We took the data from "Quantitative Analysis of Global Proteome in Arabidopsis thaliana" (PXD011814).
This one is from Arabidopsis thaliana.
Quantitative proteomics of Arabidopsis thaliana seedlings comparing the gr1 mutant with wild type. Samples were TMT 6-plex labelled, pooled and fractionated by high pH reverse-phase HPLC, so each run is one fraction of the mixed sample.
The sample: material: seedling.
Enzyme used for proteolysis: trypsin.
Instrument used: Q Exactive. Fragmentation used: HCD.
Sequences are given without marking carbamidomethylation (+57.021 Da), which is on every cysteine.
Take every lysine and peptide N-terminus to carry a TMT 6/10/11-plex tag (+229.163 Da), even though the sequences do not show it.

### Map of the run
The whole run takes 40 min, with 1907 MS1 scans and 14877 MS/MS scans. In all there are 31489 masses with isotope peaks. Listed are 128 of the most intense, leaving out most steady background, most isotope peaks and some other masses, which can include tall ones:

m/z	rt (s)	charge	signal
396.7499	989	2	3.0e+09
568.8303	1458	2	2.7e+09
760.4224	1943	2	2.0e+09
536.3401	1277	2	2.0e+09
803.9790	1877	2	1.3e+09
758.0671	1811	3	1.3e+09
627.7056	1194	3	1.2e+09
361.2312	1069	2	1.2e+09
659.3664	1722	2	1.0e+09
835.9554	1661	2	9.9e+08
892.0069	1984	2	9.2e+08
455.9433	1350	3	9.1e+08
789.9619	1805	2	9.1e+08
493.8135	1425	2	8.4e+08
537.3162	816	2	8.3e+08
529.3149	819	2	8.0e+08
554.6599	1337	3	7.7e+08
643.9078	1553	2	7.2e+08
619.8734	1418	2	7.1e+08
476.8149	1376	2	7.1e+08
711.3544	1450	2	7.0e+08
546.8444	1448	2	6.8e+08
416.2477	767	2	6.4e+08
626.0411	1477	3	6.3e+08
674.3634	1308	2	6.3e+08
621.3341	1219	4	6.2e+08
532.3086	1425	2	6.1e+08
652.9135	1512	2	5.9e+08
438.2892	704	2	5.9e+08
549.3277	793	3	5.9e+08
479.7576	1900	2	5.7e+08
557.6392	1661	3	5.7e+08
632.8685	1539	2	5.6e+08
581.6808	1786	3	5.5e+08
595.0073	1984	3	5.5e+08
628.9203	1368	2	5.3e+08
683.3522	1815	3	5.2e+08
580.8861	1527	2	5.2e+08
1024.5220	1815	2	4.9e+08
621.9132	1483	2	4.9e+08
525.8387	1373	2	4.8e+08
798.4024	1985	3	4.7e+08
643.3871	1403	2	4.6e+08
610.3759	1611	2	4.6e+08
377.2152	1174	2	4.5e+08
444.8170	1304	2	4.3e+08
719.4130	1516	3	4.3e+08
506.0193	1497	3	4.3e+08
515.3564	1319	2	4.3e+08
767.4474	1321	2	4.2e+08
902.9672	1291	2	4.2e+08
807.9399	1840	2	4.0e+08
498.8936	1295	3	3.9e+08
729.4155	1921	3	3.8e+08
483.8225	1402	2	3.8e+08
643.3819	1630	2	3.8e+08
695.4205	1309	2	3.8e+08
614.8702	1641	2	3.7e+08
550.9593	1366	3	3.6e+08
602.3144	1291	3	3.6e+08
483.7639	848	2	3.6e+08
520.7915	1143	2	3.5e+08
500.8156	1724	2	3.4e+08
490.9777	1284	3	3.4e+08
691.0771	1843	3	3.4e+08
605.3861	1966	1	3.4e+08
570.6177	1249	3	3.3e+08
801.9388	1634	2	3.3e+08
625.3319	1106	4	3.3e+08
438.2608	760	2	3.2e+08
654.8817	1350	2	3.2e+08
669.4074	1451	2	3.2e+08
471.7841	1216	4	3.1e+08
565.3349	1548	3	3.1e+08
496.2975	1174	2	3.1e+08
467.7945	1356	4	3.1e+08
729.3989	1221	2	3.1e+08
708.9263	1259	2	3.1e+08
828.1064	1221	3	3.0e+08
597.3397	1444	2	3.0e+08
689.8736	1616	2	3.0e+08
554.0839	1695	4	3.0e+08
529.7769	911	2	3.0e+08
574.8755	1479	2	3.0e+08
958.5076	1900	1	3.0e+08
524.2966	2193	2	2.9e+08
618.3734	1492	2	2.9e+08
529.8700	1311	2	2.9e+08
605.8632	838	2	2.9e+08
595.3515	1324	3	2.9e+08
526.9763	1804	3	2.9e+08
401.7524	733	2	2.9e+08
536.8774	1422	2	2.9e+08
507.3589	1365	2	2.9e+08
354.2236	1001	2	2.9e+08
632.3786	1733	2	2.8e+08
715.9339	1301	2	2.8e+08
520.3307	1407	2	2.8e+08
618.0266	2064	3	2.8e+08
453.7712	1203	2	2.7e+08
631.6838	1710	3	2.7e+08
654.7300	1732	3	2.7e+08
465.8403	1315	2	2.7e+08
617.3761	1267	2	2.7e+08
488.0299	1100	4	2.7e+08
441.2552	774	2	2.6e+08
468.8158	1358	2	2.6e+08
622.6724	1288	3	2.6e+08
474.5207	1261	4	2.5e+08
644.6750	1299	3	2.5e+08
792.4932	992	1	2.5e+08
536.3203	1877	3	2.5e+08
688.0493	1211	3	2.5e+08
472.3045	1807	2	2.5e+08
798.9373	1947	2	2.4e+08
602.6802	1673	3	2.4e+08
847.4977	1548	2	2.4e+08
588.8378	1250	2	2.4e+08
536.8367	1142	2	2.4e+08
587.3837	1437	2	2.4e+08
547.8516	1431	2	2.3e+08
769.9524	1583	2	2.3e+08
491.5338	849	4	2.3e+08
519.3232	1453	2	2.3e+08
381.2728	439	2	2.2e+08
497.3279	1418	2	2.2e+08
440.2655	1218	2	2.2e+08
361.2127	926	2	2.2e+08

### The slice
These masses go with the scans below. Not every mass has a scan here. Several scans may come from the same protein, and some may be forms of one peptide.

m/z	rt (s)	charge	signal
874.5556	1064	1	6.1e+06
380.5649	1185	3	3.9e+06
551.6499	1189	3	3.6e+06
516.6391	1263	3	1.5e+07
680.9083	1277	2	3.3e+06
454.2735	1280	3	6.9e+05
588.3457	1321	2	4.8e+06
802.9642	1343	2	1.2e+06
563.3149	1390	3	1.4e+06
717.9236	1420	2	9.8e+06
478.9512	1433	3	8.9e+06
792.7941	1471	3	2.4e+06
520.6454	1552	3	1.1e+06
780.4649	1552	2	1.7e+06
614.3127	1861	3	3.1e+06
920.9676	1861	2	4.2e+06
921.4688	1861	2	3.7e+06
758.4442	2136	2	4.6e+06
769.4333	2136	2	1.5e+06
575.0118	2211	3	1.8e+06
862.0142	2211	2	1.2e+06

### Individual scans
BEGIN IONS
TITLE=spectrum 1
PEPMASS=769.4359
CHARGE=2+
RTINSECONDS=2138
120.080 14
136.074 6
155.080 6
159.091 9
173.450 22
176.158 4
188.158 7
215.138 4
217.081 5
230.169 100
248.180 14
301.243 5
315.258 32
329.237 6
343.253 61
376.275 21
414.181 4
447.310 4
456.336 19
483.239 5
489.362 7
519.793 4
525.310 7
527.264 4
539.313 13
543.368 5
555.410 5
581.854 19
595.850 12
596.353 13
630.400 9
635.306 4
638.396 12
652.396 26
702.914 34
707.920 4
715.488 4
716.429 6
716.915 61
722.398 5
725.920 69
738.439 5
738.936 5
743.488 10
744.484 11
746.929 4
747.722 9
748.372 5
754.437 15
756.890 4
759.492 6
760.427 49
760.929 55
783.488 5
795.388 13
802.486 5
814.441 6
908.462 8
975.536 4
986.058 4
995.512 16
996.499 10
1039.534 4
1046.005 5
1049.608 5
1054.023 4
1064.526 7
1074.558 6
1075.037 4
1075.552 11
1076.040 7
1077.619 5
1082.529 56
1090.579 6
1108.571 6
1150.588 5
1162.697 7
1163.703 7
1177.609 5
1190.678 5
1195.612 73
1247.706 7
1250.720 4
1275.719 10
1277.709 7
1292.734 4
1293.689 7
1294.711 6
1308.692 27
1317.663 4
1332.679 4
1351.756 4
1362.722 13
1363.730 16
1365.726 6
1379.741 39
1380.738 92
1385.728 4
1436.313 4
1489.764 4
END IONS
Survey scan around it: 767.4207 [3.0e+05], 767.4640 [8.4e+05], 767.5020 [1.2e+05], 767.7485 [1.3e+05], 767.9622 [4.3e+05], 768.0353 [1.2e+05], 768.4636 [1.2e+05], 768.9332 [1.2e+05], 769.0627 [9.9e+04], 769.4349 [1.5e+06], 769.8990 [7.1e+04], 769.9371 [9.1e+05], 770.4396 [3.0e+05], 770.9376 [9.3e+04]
ID: LISSLPSQLLES and a sodium ion in place of a proton (+21.982 Da), position not fixed by the fragments
Posterior probability: 55%
Source protein: Flavin-containing monooxygenase FMO GS-OX5 (FMOGS-OX5, A8MRX0), if the peptide is right
Matched peaks:
m/z 230.17: tag ion
m/z 315.26: a1
m/z 343.25: b1
m/z 456.34: b2
m/z 483.24: y4
m/z 539.31: internal PSQLL
m/z 543.37: b3
m/z 630.40: b4
m/z 715.49: a5
m/z 743.49: b5
m/z 760.43: p-H2O^2
m/z 760.93: p-NH3^2
m/z 795.39: y7
m/z 908.46: y8
m/z 1064.53: y10-H2O
m/z 1082.53: y10
m/z 1177.61: y11-H2O
m/z 1195.61: y11

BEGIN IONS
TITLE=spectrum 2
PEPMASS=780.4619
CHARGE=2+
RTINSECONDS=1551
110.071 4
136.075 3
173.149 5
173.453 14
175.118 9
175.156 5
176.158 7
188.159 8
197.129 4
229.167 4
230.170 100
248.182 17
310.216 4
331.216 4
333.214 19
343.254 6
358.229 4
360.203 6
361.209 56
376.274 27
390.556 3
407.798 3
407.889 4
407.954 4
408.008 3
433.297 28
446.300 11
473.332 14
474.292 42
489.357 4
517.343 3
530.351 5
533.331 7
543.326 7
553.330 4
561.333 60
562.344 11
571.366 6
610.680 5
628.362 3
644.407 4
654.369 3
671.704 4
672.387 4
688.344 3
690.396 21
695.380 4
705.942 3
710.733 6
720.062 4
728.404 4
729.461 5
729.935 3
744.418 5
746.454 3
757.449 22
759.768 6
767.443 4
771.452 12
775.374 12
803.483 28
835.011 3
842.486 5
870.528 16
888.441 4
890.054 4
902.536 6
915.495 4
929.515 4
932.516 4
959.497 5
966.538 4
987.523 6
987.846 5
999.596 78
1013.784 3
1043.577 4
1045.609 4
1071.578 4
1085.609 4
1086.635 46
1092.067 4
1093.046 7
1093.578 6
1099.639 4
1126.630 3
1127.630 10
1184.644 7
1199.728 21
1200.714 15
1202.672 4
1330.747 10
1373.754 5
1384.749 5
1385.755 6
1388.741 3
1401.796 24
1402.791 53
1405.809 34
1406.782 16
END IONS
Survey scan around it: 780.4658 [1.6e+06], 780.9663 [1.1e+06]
ID: MISPVLEQGK
Posterior probability: 99%
Source protein: Alpha-xylosidase 1 (XYL1, Q9S7Y7) (or a close relative)
Matched peaks:
m/z 197.13: internal PV
m/z 230.17: tag ion
m/z 333.21: a1
m/z 361.21: b1
m/z 376.27: y1
m/z 433.30: y2
m/z 446.30: a2
m/z 474.29: b2
m/z 533.33: a3
m/z 543.33: b3-H2O
m/z 561.33: b3
m/z 672.39: y4-H2O
m/z 690.40: y4
m/z 757.45: b5
m/z 771.45: p-H2O^2
m/z 803.48: y5
m/z 870.53: b6
m/z 902.54: y6
m/z 999.60: y7
m/z 1086.64: y8
m/z 1099.64: a8
m/z 1127.63: b8
m/z 1184.64: b9
m/z 1199.73: y9

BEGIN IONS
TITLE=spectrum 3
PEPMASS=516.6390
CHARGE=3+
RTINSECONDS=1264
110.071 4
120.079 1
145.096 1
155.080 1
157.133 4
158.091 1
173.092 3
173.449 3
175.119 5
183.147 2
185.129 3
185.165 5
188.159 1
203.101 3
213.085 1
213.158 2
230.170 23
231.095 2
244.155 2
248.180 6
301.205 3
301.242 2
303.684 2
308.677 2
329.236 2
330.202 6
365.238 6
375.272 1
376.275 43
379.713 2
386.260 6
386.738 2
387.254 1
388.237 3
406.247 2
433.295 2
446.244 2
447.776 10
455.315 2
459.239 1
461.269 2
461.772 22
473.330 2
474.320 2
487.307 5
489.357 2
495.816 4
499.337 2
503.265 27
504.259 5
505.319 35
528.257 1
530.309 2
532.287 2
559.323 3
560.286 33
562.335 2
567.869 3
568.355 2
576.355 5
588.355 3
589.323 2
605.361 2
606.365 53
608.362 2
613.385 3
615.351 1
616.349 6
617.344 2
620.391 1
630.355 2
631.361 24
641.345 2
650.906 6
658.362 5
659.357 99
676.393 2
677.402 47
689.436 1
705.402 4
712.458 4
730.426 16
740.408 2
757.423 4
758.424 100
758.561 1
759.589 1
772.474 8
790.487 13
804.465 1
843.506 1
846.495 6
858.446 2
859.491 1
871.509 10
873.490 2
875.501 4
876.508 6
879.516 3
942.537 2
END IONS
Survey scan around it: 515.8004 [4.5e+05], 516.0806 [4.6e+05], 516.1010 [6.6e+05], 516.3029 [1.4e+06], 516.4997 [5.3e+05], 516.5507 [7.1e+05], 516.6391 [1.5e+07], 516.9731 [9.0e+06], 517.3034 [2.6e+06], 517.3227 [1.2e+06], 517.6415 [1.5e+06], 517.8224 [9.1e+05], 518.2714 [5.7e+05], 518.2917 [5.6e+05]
ID: ASN(deam)GVVIATEK
Posterior probability: 99%
Source protein: Proteasome subunit alpha type-2-A (PAB1, O23708) (or a close relative)
Matched peaks:
m/z 145.10: internal AT-CO
m/z 155.08: internal AT-H2O
m/z 157.13: internal IA-CO
m/z 173.09: internal AT
m/z 185.13: internal IA
m/z 185.17: internal VI-CO
m/z 203.10: internal TE-CO
m/z 213.09: internal TE-H2O
m/z 213.16: internal VI
m/z 230.17: tag ion
m/z 231.10: internal TE
m/z 244.16: y2-H2O^2
m/z 301.21: b1
m/z 303.68: y3^2
m/z 330.20: y4-H2O^2
m/z 376.28: y1
m/z 386.74: y5-H2O^2
m/z 388.24: b2
m/z 487.31: y2-H2O
m/z 503.27: b3
m/z 505.32: y2
m/z 560.29: b4
m/z 588.36: y3-H2O
m/z 606.37: y3
m/z 615.35: y10-H2O^2
m/z 631.36: a5
m/z 641.35: b5-H2O
m/z 659.36: b5
m/z 677.40: y4
m/z 730.43: a6
m/z 740.41: b6-H2O
m/z 758.42: b6
m/z 772.47: y5-H2O
m/z 790.49: y5
m/z 871.51: b7
m/z 942.54: b8

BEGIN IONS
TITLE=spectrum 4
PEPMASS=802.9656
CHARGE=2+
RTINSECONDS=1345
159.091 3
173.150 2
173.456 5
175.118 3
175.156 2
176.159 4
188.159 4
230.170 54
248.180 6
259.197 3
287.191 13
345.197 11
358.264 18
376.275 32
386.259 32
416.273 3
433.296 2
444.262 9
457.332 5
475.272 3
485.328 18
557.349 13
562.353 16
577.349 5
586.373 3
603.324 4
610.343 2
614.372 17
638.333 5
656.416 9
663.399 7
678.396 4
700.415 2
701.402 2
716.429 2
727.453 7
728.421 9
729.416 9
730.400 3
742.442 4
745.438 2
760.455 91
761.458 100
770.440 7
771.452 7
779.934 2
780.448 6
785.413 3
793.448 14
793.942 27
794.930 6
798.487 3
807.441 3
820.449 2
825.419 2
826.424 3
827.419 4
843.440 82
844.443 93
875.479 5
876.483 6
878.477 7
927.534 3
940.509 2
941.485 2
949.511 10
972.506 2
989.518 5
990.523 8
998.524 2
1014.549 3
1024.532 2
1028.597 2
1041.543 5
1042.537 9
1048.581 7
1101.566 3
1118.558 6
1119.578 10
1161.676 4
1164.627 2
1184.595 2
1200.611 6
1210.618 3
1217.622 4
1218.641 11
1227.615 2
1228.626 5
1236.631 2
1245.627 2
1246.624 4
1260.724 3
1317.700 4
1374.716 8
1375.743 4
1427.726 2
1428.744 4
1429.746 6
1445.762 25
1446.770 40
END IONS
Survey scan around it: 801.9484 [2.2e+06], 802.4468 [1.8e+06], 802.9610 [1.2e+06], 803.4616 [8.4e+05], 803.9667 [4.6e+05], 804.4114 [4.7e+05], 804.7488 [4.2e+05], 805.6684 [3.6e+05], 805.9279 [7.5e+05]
ID: DVIGIAETGSGK
Posterior probability: 75%
Runners-up: DVIVAAETGSGK 10%
Another sequence also explains some of the peaks.
Matched peaks (first sequence):
m/z 230.17: tag ion
m/z 345.20: b1
m/z 358.26: y1-H2O
m/z 376.28: y1
m/z 416.27: a2
m/z 433.30: y2
m/z 444.26: b2
m/z 557.35: b3
m/z 577.35: y4
m/z 586.37: a4
m/z 614.37: b4
m/z 678.40: y5
m/z 727.45: b5
m/z 798.49: b6
m/z 807.44: y6
m/z 878.48: y7
m/z 927.53: b7
m/z 1048.58: y9
m/z 1161.68: y10
m/z 1260.72: y11
Apparently also in the isolation window: GVVENDPTWK, 2+, precursor 801.95. Ions: b2 386.26, b3 485.33, y2 562.35, y3 663.40, y4 760.46, b6 843.44, y5 875.48, y6 989.52, b8 1041.54, b9 1227.62

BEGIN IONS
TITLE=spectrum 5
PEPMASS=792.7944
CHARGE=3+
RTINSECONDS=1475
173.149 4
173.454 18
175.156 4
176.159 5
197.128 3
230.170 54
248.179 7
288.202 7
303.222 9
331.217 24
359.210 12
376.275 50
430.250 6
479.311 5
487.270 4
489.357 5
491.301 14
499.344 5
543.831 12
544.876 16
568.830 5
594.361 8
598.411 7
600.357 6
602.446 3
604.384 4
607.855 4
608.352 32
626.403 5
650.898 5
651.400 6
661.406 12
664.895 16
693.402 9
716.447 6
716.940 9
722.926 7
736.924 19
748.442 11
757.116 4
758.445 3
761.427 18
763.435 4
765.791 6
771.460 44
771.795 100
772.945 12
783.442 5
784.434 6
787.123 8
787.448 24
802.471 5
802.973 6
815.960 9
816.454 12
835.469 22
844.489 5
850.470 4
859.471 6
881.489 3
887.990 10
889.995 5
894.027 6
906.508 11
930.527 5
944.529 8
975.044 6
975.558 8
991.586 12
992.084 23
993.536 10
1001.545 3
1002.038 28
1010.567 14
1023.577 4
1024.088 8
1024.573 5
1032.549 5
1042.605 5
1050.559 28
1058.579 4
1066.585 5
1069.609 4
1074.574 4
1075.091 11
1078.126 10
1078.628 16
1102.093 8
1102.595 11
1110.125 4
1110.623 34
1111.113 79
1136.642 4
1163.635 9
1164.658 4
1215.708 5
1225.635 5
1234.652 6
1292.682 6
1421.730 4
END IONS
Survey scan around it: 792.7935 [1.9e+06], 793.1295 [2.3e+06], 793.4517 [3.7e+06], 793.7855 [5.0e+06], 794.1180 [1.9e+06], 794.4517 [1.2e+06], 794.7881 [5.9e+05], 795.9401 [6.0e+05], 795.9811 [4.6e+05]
ID: TPVVM(ox)GDEVDKEILK
Posterior probability: 90%
Source protein: T-complex protein 1 subunit zeta 2 (CCT6B, Q8L7N0)
Matched peaks:
m/z 230.17: tag ion
m/z 303.22: a1
m/z 331.22: b1
m/z 376.28: y1
m/z 489.36: y2
m/z 499.34: a3
m/z 544.88: y5^2
m/z 598.41: a4
m/z 602.45: y3
m/z 626.40: b4
m/z 716.45: y8^2
m/z 771.46: p-CH4SO^3
m/z 771.80: p-CH4SO^3 13C
m/z 787.12: p-NH3^3
m/z 802.47: y10^2
m/z 802.97: y10^2 13C
m/z 881.49: b7-CH4SO
m/z 944.53: b13^2
m/z 975.04: y13^2
m/z 991.59: y14-CH4SO^2
m/z 992.08: y14-CH4SO^2 13C
m/z 1023.58: y14^2
m/z 1024.09: y14^2 13C

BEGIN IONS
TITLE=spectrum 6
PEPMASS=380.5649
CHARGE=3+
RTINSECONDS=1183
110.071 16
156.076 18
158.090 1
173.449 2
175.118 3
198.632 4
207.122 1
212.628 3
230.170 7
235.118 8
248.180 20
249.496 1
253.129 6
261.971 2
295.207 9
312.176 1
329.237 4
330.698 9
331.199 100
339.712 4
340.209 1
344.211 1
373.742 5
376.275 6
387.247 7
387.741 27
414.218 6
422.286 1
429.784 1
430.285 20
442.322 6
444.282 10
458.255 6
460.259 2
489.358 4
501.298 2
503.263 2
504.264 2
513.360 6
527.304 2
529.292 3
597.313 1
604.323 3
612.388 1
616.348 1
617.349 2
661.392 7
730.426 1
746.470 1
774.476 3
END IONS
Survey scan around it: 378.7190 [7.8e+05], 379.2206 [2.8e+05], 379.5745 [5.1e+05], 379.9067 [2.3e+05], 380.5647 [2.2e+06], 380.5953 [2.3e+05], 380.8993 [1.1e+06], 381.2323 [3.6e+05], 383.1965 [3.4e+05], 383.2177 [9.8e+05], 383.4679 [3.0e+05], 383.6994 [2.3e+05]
ID: no peptide assigned

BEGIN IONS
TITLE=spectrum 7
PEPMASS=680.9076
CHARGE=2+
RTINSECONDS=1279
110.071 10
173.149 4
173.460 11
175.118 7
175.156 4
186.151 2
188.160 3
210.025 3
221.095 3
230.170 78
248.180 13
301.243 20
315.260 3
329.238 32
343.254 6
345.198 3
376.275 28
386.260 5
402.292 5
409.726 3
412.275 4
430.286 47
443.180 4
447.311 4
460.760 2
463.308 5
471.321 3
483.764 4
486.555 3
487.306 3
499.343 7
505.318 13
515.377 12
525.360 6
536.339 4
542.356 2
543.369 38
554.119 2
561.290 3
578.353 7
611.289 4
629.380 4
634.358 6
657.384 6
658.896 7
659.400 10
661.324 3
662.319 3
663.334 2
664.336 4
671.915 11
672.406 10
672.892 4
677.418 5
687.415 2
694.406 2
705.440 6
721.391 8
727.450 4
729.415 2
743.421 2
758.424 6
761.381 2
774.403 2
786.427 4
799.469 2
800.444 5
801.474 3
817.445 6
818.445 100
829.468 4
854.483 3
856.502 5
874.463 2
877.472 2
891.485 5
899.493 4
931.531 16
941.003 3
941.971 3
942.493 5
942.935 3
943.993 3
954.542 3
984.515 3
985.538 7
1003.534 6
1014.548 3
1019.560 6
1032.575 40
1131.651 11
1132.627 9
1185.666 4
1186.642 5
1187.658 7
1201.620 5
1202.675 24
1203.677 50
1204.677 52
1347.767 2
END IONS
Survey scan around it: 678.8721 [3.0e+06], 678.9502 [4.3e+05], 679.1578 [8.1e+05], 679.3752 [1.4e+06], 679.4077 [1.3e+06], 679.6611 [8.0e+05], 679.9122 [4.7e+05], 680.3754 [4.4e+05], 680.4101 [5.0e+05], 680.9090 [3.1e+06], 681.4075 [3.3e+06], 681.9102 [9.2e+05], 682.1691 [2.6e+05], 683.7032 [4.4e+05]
ID: VTLPSEEK
Posterior probability: 99%
Source protein: Flavin-containing monooxygenase FMO GS-OX5 (FMOGS-OX5, A8MRX0)
Matched peaks:
m/z 230.17: tag ion
m/z 301.24: a1
m/z 329.24: b1
m/z 376.28: y1
m/z 402.29: a2
m/z 409.73: y5^2
m/z 412.28: b2-H2O
m/z 430.29: b2
m/z 443.18: internal PSEE
m/z 487.31: y2-H2O
m/z 505.32: y2
m/z 515.38: a3
m/z 525.36: b3-H2O
m/z 543.37: b3
m/z 634.36: y3
m/z 721.39: y4
m/z 727.45: b5
m/z 818.45: y5
m/z 856.50: b6
m/z 931.53: y6
m/z 985.54: b7
m/z 1032.58: y7

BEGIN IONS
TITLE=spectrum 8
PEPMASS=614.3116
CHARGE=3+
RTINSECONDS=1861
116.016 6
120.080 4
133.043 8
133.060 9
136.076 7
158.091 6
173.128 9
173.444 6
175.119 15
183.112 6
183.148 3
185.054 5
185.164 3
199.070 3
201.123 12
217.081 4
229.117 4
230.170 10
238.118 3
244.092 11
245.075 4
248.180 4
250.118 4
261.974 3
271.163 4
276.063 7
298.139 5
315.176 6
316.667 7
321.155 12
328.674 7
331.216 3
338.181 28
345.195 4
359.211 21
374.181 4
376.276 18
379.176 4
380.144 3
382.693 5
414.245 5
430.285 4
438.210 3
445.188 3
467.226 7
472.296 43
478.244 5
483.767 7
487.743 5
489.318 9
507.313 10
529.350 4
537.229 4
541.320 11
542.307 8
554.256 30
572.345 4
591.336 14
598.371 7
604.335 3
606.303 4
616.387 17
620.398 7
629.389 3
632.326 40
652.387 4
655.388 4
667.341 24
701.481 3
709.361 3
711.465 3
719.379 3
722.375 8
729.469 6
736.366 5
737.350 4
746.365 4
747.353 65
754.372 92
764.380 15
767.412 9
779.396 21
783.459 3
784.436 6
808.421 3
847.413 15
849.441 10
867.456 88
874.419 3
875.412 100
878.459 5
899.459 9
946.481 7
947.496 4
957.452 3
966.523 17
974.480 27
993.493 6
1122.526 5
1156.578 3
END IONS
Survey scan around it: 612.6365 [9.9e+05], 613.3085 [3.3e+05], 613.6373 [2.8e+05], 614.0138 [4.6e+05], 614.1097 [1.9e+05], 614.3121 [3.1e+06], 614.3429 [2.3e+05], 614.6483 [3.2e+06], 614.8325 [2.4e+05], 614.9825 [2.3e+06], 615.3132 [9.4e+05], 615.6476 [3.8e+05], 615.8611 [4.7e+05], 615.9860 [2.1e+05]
ID: ELCDQVLSLSEYR
Posterior probability: 90%
Source protein: Probable nucleolar protein 5-2 (NOP5-2, Q9MAB3)
Matched peaks:
m/z 133.04: Imm-C(cam)
m/z 136.08: Imm-Y
m/z 158.09: y1-NH3
m/z 173.13: internal LS-CO
m/z 175.12: y1
m/z 183.11: internal LS-H2O
m/z 199.07: internal SE-H2O
m/z 201.12: internal LS
m/z 217.08: internal SE
m/z 230.17: tag ion
m/z 244.09: internal DQ
m/z 276.06: internal CD
m/z 321.16: y2-NH3
m/z 331.22: a1
m/z 338.18: y2
m/z 359.21: b1
m/z 380.14: internal SEY
m/z 467.23: y3
m/z 472.30: b2
m/z 483.77: y8^2
m/z 537.23: y4-NH3
m/z 554.26: y4
m/z 604.34: a3
m/z 632.33: b3
m/z 667.34: y5
m/z 736.37: y6-H2O
m/z 737.35: y6-NH3
m/z 747.35: b4
m/z 754.37: y6
m/z 847.41: a5
m/z 849.44: y7-H2O
m/z 867.46: y7
m/z 875.41: b5
m/z 946.48: a6
m/z 957.45: b6-NH3
m/z 966.52: y8
m/z 974.48: b6
m/z 1156.58: b8-H2O

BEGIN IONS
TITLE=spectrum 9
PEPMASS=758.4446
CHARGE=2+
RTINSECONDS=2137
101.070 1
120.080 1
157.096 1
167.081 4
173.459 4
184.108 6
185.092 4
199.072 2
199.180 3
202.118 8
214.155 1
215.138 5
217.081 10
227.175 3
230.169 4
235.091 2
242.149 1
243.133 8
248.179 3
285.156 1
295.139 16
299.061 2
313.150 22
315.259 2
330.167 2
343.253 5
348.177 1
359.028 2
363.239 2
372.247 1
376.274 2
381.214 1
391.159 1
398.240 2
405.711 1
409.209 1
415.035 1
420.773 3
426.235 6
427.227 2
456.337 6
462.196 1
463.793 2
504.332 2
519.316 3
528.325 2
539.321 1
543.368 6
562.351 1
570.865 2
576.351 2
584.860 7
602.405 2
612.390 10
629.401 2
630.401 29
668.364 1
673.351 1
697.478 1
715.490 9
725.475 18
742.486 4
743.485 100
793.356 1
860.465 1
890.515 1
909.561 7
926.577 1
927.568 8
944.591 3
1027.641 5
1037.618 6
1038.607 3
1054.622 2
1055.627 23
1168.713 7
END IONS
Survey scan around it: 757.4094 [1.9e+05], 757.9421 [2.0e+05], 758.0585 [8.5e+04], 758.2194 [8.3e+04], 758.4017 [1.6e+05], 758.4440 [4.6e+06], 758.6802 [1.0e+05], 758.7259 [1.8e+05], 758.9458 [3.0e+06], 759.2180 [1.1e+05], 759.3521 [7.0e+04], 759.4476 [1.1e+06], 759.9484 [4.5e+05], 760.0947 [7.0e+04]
ID: LISSLPSQLLES
Posterior probability: 99%
Source protein: Flavin-containing monooxygenase FMO GS-OX5 (FMOGS-OX5, A8MRX0)
Matched peaks:
m/z 101.07: Imm-Q
m/z 157.10: internal PS-CO
m/z 167.08: internal PS-H2O
m/z 185.09: internal PS
m/z 199.18: internal LL-CO
m/z 214.16: internal QL-CO
m/z 215.14: internal LE-CO
m/z 217.08: y2-H2O
m/z 227.18: internal LL
m/z 230.17: tag ion
m/z 235.09: y2
m/z 242.15: internal QL
m/z 243.13: internal LE
m/z 295.14: internal PSQ-H2O
m/z 313.15: internal PSQ
m/z 315.26: a1
m/z 330.17: y3-H2O
m/z 343.25: b1
m/z 348.18: y3
m/z 426.24: internal LPSQ
m/z 456.34: b2
m/z 539.32: internal PSQLL
m/z 543.37: b3
m/z 602.41: a4
m/z 612.39: b4-H2O
m/z 630.40: b4
m/z 668.36: internal PSQLLE
m/z 715.49: a5
m/z 725.48: b5-H2O
m/z 743.49: b5
m/z 909.56: b7-H2O
m/z 927.57: b7
m/z 1037.62: b8-H2O
m/z 1038.61: b8-NH3
m/z 1055.63: b8
m/z 1168.71: b9

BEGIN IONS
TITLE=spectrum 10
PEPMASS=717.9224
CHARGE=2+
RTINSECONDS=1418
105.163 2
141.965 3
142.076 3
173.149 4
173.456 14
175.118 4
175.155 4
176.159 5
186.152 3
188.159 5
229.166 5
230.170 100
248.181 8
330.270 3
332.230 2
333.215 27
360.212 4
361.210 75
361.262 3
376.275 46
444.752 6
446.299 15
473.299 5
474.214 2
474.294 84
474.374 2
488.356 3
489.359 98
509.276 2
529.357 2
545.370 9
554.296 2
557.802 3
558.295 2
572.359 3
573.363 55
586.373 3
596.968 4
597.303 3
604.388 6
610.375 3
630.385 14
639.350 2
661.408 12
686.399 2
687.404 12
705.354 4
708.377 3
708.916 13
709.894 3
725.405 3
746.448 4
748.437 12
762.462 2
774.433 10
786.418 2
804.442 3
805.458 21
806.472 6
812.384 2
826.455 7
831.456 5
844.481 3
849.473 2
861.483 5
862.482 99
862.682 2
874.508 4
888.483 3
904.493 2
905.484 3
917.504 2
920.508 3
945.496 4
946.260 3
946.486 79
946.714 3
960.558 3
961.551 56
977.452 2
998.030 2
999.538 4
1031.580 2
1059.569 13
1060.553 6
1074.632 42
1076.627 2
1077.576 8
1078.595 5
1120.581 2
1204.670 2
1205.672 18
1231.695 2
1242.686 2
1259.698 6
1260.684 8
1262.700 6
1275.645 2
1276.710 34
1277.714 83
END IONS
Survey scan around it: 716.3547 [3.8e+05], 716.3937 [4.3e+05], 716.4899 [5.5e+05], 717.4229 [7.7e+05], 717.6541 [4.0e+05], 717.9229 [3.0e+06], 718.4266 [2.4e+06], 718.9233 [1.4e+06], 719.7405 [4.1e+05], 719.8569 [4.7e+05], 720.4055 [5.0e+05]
ID: MLVGGSGDIK
Posterior probability: 99%
Source protein: T-complex protein 1 subunit zeta 2 (CCT6B, Q8L7N0) (or a close relative)
Matched peaks:
m/z 230.17: tag ion
m/z 333.22: a1
m/z 361.21: b1
m/z 376.28: y1
m/z 446.30: a2
m/z 474.29: b2
m/z 489.36: y2
m/z 545.37: a3
m/z 573.36: b3
m/z 586.37: y3-H2O
m/z 604.39: y3
m/z 630.39: b4
m/z 661.41: y4
m/z 687.40: b5
m/z 708.92: p-H2O^2
m/z 748.44: y5
m/z 774.43: b6
m/z 805.46: y6
m/z 831.46: b7
m/z 862.48: y7
m/z 946.49: b8
m/z 961.55: y8
m/z 1031.58: a9
m/z 1059.57: b9
m/z 1074.63: y9

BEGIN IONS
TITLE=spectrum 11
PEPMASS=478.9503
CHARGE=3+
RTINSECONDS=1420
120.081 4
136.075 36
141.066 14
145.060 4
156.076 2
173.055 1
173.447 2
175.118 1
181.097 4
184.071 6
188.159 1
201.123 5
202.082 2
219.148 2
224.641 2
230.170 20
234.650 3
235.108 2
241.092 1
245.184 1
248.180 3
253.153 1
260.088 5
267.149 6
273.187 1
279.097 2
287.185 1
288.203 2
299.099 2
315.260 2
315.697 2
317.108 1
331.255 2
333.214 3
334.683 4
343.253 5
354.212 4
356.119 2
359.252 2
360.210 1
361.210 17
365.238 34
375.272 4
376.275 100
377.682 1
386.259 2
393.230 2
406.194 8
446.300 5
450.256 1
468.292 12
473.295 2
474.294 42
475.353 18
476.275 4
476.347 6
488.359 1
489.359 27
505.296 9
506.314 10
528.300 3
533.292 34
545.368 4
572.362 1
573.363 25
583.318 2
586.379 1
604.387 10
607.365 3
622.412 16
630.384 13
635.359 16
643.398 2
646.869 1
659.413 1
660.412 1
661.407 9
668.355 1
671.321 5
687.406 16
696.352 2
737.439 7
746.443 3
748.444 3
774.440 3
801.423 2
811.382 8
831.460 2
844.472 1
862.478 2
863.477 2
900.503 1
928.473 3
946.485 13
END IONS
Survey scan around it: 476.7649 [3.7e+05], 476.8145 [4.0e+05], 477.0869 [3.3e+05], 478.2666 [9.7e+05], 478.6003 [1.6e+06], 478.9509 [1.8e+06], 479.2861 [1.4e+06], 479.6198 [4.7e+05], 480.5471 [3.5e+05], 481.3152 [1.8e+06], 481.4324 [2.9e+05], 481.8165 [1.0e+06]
The same neutral mass as scan 10, in a different charge state and at about the same time. Recurring here: scan 10's b7, b8, y1, y2, y3, y4, y5 and y7.
ID: MLVGGSGDIK
Posterior probability: 99%
Source protein: T-complex protein 1 subunit zeta 2 (CCT6B, Q8L7N0) (or a close relative)
Matched peaks:
m/z 145.06: internal GS
m/z 173.06: internal GD
m/z 184.07: internal GGS-H2O
m/z 202.08: internal GGS
m/z 230.17: tag ion
m/z 245.18: y2^2
m/z 260.09: internal SGD
m/z 317.11: internal GSGD
m/z 333.21: a1
m/z 359.25: y1-NH3
m/z 361.21: b1
m/z 376.28: y1
m/z 446.30: a2
m/z 474.29: b2
m/z 489.36: y2
m/z 545.37: a3
m/z 573.36: b3
m/z 586.38: y3-H2O
m/z 604.39: y3
m/z 630.38: b4
m/z 643.40: y4-H2O
m/z 659.41: a5
m/z 661.41: y4
m/z 687.41: b5
m/z 746.44: a6
m/z 748.44: y5
m/z 774.44: b6
m/z 831.46: b7
m/z 844.47: y7-H2O
m/z 862.48: y7
m/z 863.48: y7 13C
m/z 928.47: b8-H2O
m/z 946.49: b8

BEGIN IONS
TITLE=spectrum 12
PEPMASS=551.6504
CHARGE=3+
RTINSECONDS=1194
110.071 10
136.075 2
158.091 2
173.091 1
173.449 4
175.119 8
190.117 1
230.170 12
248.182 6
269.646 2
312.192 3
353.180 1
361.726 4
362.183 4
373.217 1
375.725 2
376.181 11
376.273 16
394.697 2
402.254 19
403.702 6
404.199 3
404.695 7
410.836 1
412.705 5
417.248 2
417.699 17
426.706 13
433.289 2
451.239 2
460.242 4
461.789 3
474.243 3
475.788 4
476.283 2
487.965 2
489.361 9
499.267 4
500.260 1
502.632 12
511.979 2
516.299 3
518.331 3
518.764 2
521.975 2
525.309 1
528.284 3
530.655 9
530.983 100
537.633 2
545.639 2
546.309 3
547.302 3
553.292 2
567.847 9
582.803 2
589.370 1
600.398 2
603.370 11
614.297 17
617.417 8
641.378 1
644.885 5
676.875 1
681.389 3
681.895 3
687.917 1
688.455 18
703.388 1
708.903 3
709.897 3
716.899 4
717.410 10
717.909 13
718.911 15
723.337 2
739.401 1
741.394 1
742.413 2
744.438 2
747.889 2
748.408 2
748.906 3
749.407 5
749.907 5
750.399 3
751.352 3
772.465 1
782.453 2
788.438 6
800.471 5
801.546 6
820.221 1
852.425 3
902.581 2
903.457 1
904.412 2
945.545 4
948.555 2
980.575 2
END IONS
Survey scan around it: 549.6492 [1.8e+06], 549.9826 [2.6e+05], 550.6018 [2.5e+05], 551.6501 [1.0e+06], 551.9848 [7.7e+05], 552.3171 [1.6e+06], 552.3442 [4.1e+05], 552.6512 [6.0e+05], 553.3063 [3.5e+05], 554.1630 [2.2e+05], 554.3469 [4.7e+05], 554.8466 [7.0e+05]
ID: GPN(deam)DHTIAQIK
Posterior probability: 95%
Source protein: T-complex protein 1 subunit zeta 2 (CCT6B, Q8L7N0) (or a close relative)
Matched peaks:
m/z 110.07: Imm-H
m/z 230.17: tag ion
m/z 376.18: b5^2
m/z 376.27: y1
m/z 417.70: b6-H2O^2
m/z 426.71: b6^2
m/z 474.24: b7-H2O^2
m/z 489.36: y2
m/z 499.27: b3
m/z 518.76: b8^2
m/z 545.64: p-H2O^3
m/z 582.80: b9^2
m/z 600.40: y3-NH3
m/z 614.30: b4
m/z 617.42: y3
m/z 688.46: y4
m/z 751.35: b5
m/z 801.55: y5
m/z 902.58: y6

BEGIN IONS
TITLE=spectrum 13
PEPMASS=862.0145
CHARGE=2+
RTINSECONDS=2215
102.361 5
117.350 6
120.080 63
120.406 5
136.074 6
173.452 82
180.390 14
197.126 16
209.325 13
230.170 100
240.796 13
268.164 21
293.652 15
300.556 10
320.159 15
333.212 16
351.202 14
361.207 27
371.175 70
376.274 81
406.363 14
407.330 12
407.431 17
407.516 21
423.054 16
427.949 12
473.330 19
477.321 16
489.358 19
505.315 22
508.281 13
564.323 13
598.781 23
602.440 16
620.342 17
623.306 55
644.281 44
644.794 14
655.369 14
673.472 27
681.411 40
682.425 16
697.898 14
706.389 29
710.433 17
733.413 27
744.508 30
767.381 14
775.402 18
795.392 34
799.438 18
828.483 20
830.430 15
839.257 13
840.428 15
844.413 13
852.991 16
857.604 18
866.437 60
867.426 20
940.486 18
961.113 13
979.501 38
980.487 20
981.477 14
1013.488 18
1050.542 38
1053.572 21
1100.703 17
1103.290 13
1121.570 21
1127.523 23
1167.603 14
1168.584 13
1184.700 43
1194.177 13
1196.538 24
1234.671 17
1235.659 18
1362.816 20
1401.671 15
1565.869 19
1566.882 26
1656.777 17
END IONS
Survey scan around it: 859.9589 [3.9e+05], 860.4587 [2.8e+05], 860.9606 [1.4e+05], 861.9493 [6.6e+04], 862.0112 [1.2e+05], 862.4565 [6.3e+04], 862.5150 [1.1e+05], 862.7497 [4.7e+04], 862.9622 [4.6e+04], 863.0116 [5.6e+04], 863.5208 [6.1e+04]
ID: MFDTAALAALLK
Posterior probability: 99%
Source protein: Translocase of chloroplast 159, chloroplastic (TOC159, O81283)
Matched peaks:
m/z 120.08: Imm-F
m/z 230.17: tag ion
m/z 333.21: a1
m/z 361.21: b1
m/z 376.27: y1
m/z 489.36: y2
m/z 508.28: b2
m/z 602.44: y3
m/z 623.31: b3
m/z 673.47: y4
m/z 744.51: y5
m/z 795.39: b5
m/z 852.99: p-H2O^2
m/z 857.60: y6
m/z 866.44: b6
m/z 979.50: b7
m/z 1050.54: b8
m/z 1100.70: y9
m/z 1121.57: b9
m/z 1234.67: b10
m/z 1362.82: y11

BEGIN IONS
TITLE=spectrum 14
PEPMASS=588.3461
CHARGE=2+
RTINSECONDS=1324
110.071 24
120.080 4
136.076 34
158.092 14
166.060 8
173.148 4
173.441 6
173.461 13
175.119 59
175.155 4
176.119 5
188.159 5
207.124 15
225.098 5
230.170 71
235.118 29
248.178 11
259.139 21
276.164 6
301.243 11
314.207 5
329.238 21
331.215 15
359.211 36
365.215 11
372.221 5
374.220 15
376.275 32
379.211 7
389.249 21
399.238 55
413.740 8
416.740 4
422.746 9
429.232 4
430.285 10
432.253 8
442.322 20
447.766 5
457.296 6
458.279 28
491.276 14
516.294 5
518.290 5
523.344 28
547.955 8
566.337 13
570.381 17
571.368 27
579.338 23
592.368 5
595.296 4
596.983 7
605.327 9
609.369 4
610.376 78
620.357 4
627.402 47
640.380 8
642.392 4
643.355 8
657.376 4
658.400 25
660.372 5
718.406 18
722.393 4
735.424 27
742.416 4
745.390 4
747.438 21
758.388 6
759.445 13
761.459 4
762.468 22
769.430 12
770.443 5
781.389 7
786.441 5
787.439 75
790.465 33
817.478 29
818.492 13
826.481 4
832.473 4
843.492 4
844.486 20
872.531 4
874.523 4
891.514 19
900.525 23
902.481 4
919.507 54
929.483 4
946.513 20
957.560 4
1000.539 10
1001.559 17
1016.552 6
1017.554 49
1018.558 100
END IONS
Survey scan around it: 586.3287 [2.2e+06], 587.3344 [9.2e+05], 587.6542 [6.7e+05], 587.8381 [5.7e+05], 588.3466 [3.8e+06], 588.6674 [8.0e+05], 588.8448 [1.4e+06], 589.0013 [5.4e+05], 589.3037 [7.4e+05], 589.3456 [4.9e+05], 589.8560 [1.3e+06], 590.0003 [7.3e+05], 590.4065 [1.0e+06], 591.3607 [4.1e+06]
ID: EVISEITR
Posterior probability: 99%
Source protein: CYP706A6 (AXX17_At4g13850, A0A178V0L4)
Matched peaks:
m/z 158.09: y1-NH3
m/z 175.12: y1
m/z 230.17: tag ion
m/z 259.14: y2-NH3
m/z 276.16: y2
m/z 331.22: a1
m/z 359.21: b1
m/z 372.22: y3-NH3
m/z 389.25: y3
m/z 429.23: internal VISE
m/z 430.29: a2
m/z 458.28: b2
m/z 518.29: y4
m/z 571.37: b3
m/z 579.34: p-H2O^2
m/z 605.33: y5
m/z 640.38: b4-H2O
m/z 658.40: b4
m/z 718.41: y6
m/z 759.45: a5
m/z 769.43: b5-H2O
m/z 787.44: b5
m/z 817.48: y7
m/z 872.53: a6
m/z 900.53: b6
m/z 1001.56: b7
Apparently also in the isolation window: VIQGYEPHSFK, 3+, precursor 588.33. Ions: y1 376.28, b2 442.32, y2 523.34, b3 570.38, y3 610.38, b4 627.40, y4 747.44, b5 790.47, y5 844.49, b6 919.51, b7 1016.55

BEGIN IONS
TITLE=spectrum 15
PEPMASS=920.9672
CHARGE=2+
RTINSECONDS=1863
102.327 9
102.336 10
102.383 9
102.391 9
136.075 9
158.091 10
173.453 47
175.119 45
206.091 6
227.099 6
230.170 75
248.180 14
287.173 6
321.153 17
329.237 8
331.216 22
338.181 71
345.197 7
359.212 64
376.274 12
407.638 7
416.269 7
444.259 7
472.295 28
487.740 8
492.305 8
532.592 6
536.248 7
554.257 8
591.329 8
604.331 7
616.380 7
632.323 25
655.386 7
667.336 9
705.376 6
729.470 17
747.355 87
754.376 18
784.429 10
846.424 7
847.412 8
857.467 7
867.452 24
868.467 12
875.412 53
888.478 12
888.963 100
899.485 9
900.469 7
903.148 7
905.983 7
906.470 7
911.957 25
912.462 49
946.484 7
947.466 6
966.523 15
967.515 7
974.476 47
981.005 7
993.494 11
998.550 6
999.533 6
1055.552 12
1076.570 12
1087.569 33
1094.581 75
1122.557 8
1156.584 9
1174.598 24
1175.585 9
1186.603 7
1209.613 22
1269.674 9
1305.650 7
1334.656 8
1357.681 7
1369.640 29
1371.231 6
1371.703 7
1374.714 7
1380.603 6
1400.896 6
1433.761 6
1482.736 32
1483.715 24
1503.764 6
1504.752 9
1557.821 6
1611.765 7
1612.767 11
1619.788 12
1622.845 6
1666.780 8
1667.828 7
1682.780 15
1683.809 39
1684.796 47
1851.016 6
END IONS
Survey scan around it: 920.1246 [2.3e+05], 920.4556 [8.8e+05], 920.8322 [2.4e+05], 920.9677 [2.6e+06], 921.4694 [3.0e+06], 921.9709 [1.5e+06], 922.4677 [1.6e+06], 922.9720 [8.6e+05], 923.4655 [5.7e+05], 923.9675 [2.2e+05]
Same neutral mass as scan 8, at another charge and at about the same time. The peaks in common include that scan's b6, y1, y2, y4, y5, y6, y7 and y8.
ID: ELCDQVLSLSEYR
Posterior probability: 99%
Source protein: Probable nucleolar protein 5-2 (NOP5-2, Q9MAB3)
Matched peaks:
m/z 136.08: Imm-Y
m/z 158.09: y1-NH3
m/z 175.12: y1
m/z 230.17: tag ion
m/z 321.15: y2-NH3
m/z 331.22: a1
m/z 338.18: y2
m/z 359.21: b1
m/z 472.30: b2
m/z 536.25: y4-H2O
m/z 554.26: y4
m/z 604.33: a3
m/z 632.32: b3
m/z 667.34: y5
m/z 747.36: b4
m/z 754.38: y6
m/z 847.41: a5
m/z 867.45: y7
m/z 875.41: b5
m/z 911.96: p-H2O^2
m/z 912.46: p-NH3^2
m/z 946.48: a6
m/z 966.52: y8
m/z 974.48: b6
m/z 1076.57: y9-H2O
m/z 1087.57: b7
m/z 1094.58: y9
m/z 1156.58: b8-H2O
m/z 1174.60: b8
m/z 1209.61: y10
m/z 1269.67: b9-H2O
m/z 1357.68: b10-NH3
m/z 1369.64: y11
m/z 1374.71: b10
m/z 1482.74: y12
m/z 1503.76: b11

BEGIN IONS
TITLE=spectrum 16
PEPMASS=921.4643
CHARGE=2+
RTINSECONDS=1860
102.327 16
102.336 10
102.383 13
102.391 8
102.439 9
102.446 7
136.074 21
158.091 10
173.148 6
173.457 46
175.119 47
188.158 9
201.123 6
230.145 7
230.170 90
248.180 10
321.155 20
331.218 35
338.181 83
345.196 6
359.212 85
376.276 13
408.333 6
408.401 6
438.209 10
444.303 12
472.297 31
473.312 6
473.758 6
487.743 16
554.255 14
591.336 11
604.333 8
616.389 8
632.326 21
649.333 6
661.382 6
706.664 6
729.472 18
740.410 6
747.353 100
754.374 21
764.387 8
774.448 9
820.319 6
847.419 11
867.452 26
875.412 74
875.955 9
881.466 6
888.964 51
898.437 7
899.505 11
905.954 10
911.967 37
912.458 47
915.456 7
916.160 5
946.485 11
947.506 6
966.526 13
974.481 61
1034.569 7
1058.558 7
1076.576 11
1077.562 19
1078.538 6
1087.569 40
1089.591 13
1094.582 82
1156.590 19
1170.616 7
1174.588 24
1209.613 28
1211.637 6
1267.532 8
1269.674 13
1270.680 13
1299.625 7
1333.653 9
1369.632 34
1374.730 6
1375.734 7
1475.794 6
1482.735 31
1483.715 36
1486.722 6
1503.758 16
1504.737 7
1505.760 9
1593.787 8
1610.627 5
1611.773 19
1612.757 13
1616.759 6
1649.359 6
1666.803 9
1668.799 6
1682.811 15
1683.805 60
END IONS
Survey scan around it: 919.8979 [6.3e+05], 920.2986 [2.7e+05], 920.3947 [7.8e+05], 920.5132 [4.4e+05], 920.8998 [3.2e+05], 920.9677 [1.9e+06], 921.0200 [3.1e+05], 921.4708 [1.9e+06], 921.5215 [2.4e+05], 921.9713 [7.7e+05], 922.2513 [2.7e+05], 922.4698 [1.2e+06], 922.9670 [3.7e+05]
ID: ELCDQVLSLSEYR selected as M+1
Posterior probability: 90%
Source protein: Probable nucleolar protein 5-2 (NOP5-2, Q9MAB3)
Matched peaks:
m/z 136.07: Imm-Y
m/z 158.09: y1-NH3
m/z 175.12: y1
m/z 201.12: internal LS
m/z 230.17: tag ion
m/z 321.16: y2-NH3
m/z 331.22: a1
m/z 338.18: y2
m/z 359.21: b1
m/z 444.30: a2
m/z 472.30: b2
m/z 554.26: y4
m/z 604.33: a3
m/z 632.33: b3
m/z 649.33: y5-H2O
m/z 747.35: b4
m/z 754.37: y6
m/z 847.42: a5
m/z 867.45: y7
m/z 875.41: b5
m/z 911.97: p-H2O^2
m/z 912.46: p-NH3^2
m/z 946.49: a6
m/z 966.53: y8
m/z 974.48: b6
m/z 1076.58: y9-H2O
m/z 1077.56: y9-NH3
m/z 1087.57: b7
m/z 1094.58: y9
m/z 1156.59: b8-H2O
m/z 1174.59: b8
m/z 1209.61: y10
m/z 1269.67: b9-H2O
m/z 1270.68: b9-H2O 13C
m/z 1369.63: y11
m/z 1482.74: y12
m/z 1486.72: b11-NH3
m/z 1503.76: b11
m/z 1666.80: b12

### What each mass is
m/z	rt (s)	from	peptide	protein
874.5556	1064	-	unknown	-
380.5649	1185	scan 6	unknown	-
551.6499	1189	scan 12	GPN(deam)DHTIAQIK	CCT6B (or a close relative)
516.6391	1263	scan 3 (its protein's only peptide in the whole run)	ASN(deam)GVVIATEK	PAB1 (or a close relative) (rests on one peptide)
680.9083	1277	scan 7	VTLPSEEK	FMOGS-OX5
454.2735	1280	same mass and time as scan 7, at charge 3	VTLPSEEK	FMOGS-OX5
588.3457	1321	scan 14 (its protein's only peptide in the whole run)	EVISEITR	CYP706A6 (A0A178V0L4) (rests on one peptide)
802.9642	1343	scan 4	DVIGIAETGSGK (uncertain)	-
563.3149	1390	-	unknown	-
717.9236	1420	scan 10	MLVGGSGDIK	CCT6B (or a close relative)
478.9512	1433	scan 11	MLVGGSGDIK	CCT6B (or a close relative)
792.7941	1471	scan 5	TPVVM(ox)GDEVDKEILK	CCT6B
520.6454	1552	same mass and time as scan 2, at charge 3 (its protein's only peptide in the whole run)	MISPVLEQGK	XYL1 (or a close relative) (rests on one peptide)
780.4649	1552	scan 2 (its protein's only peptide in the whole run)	MISPVLEQGK	XYL1 (or a close relative) (rests on one peptide)
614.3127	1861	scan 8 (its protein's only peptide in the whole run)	ELCDQVLSLSEYR	NOP5-2 (rests on one peptide)
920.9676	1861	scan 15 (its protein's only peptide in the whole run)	ELCDQVLSLSEYR	NOP5-2 (rests on one peptide)
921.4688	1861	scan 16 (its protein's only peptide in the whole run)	ELCDQVLSLSEYR selected as M+1	NOP5-2 (rests on one peptide)
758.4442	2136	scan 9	LISSLPSQLLES	FMOGS-OX5
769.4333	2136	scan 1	LISSLPSQLLES with a sodium ion in place of a proton (+21.982 Da); the site is not settled (uncertain)	FMOGS-OX5, if the peptide is right
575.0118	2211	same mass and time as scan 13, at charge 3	MFDTAALAALLK	TOC159
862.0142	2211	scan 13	MFDTAALAALLK	TOC159

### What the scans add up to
- Scans 5, 10, 11 and 12: 3 peptides of T-complex protein 1 subunit zeta 2 (CCT6B, Q8L7N0). These scans cover residues 45-54, 138-152 and 380-390 of its 535 residues. 2 of the peptides could also come from a close relative.
- Scans 7 and 9: 2 peptides of Flavin-containing monooxygenase FMO GS-OX5 (FMOGS-OX5, A8MRX0). These scans cover residues 352-359 and 448-459 of its 459 residues. Scan 1 may belong here too.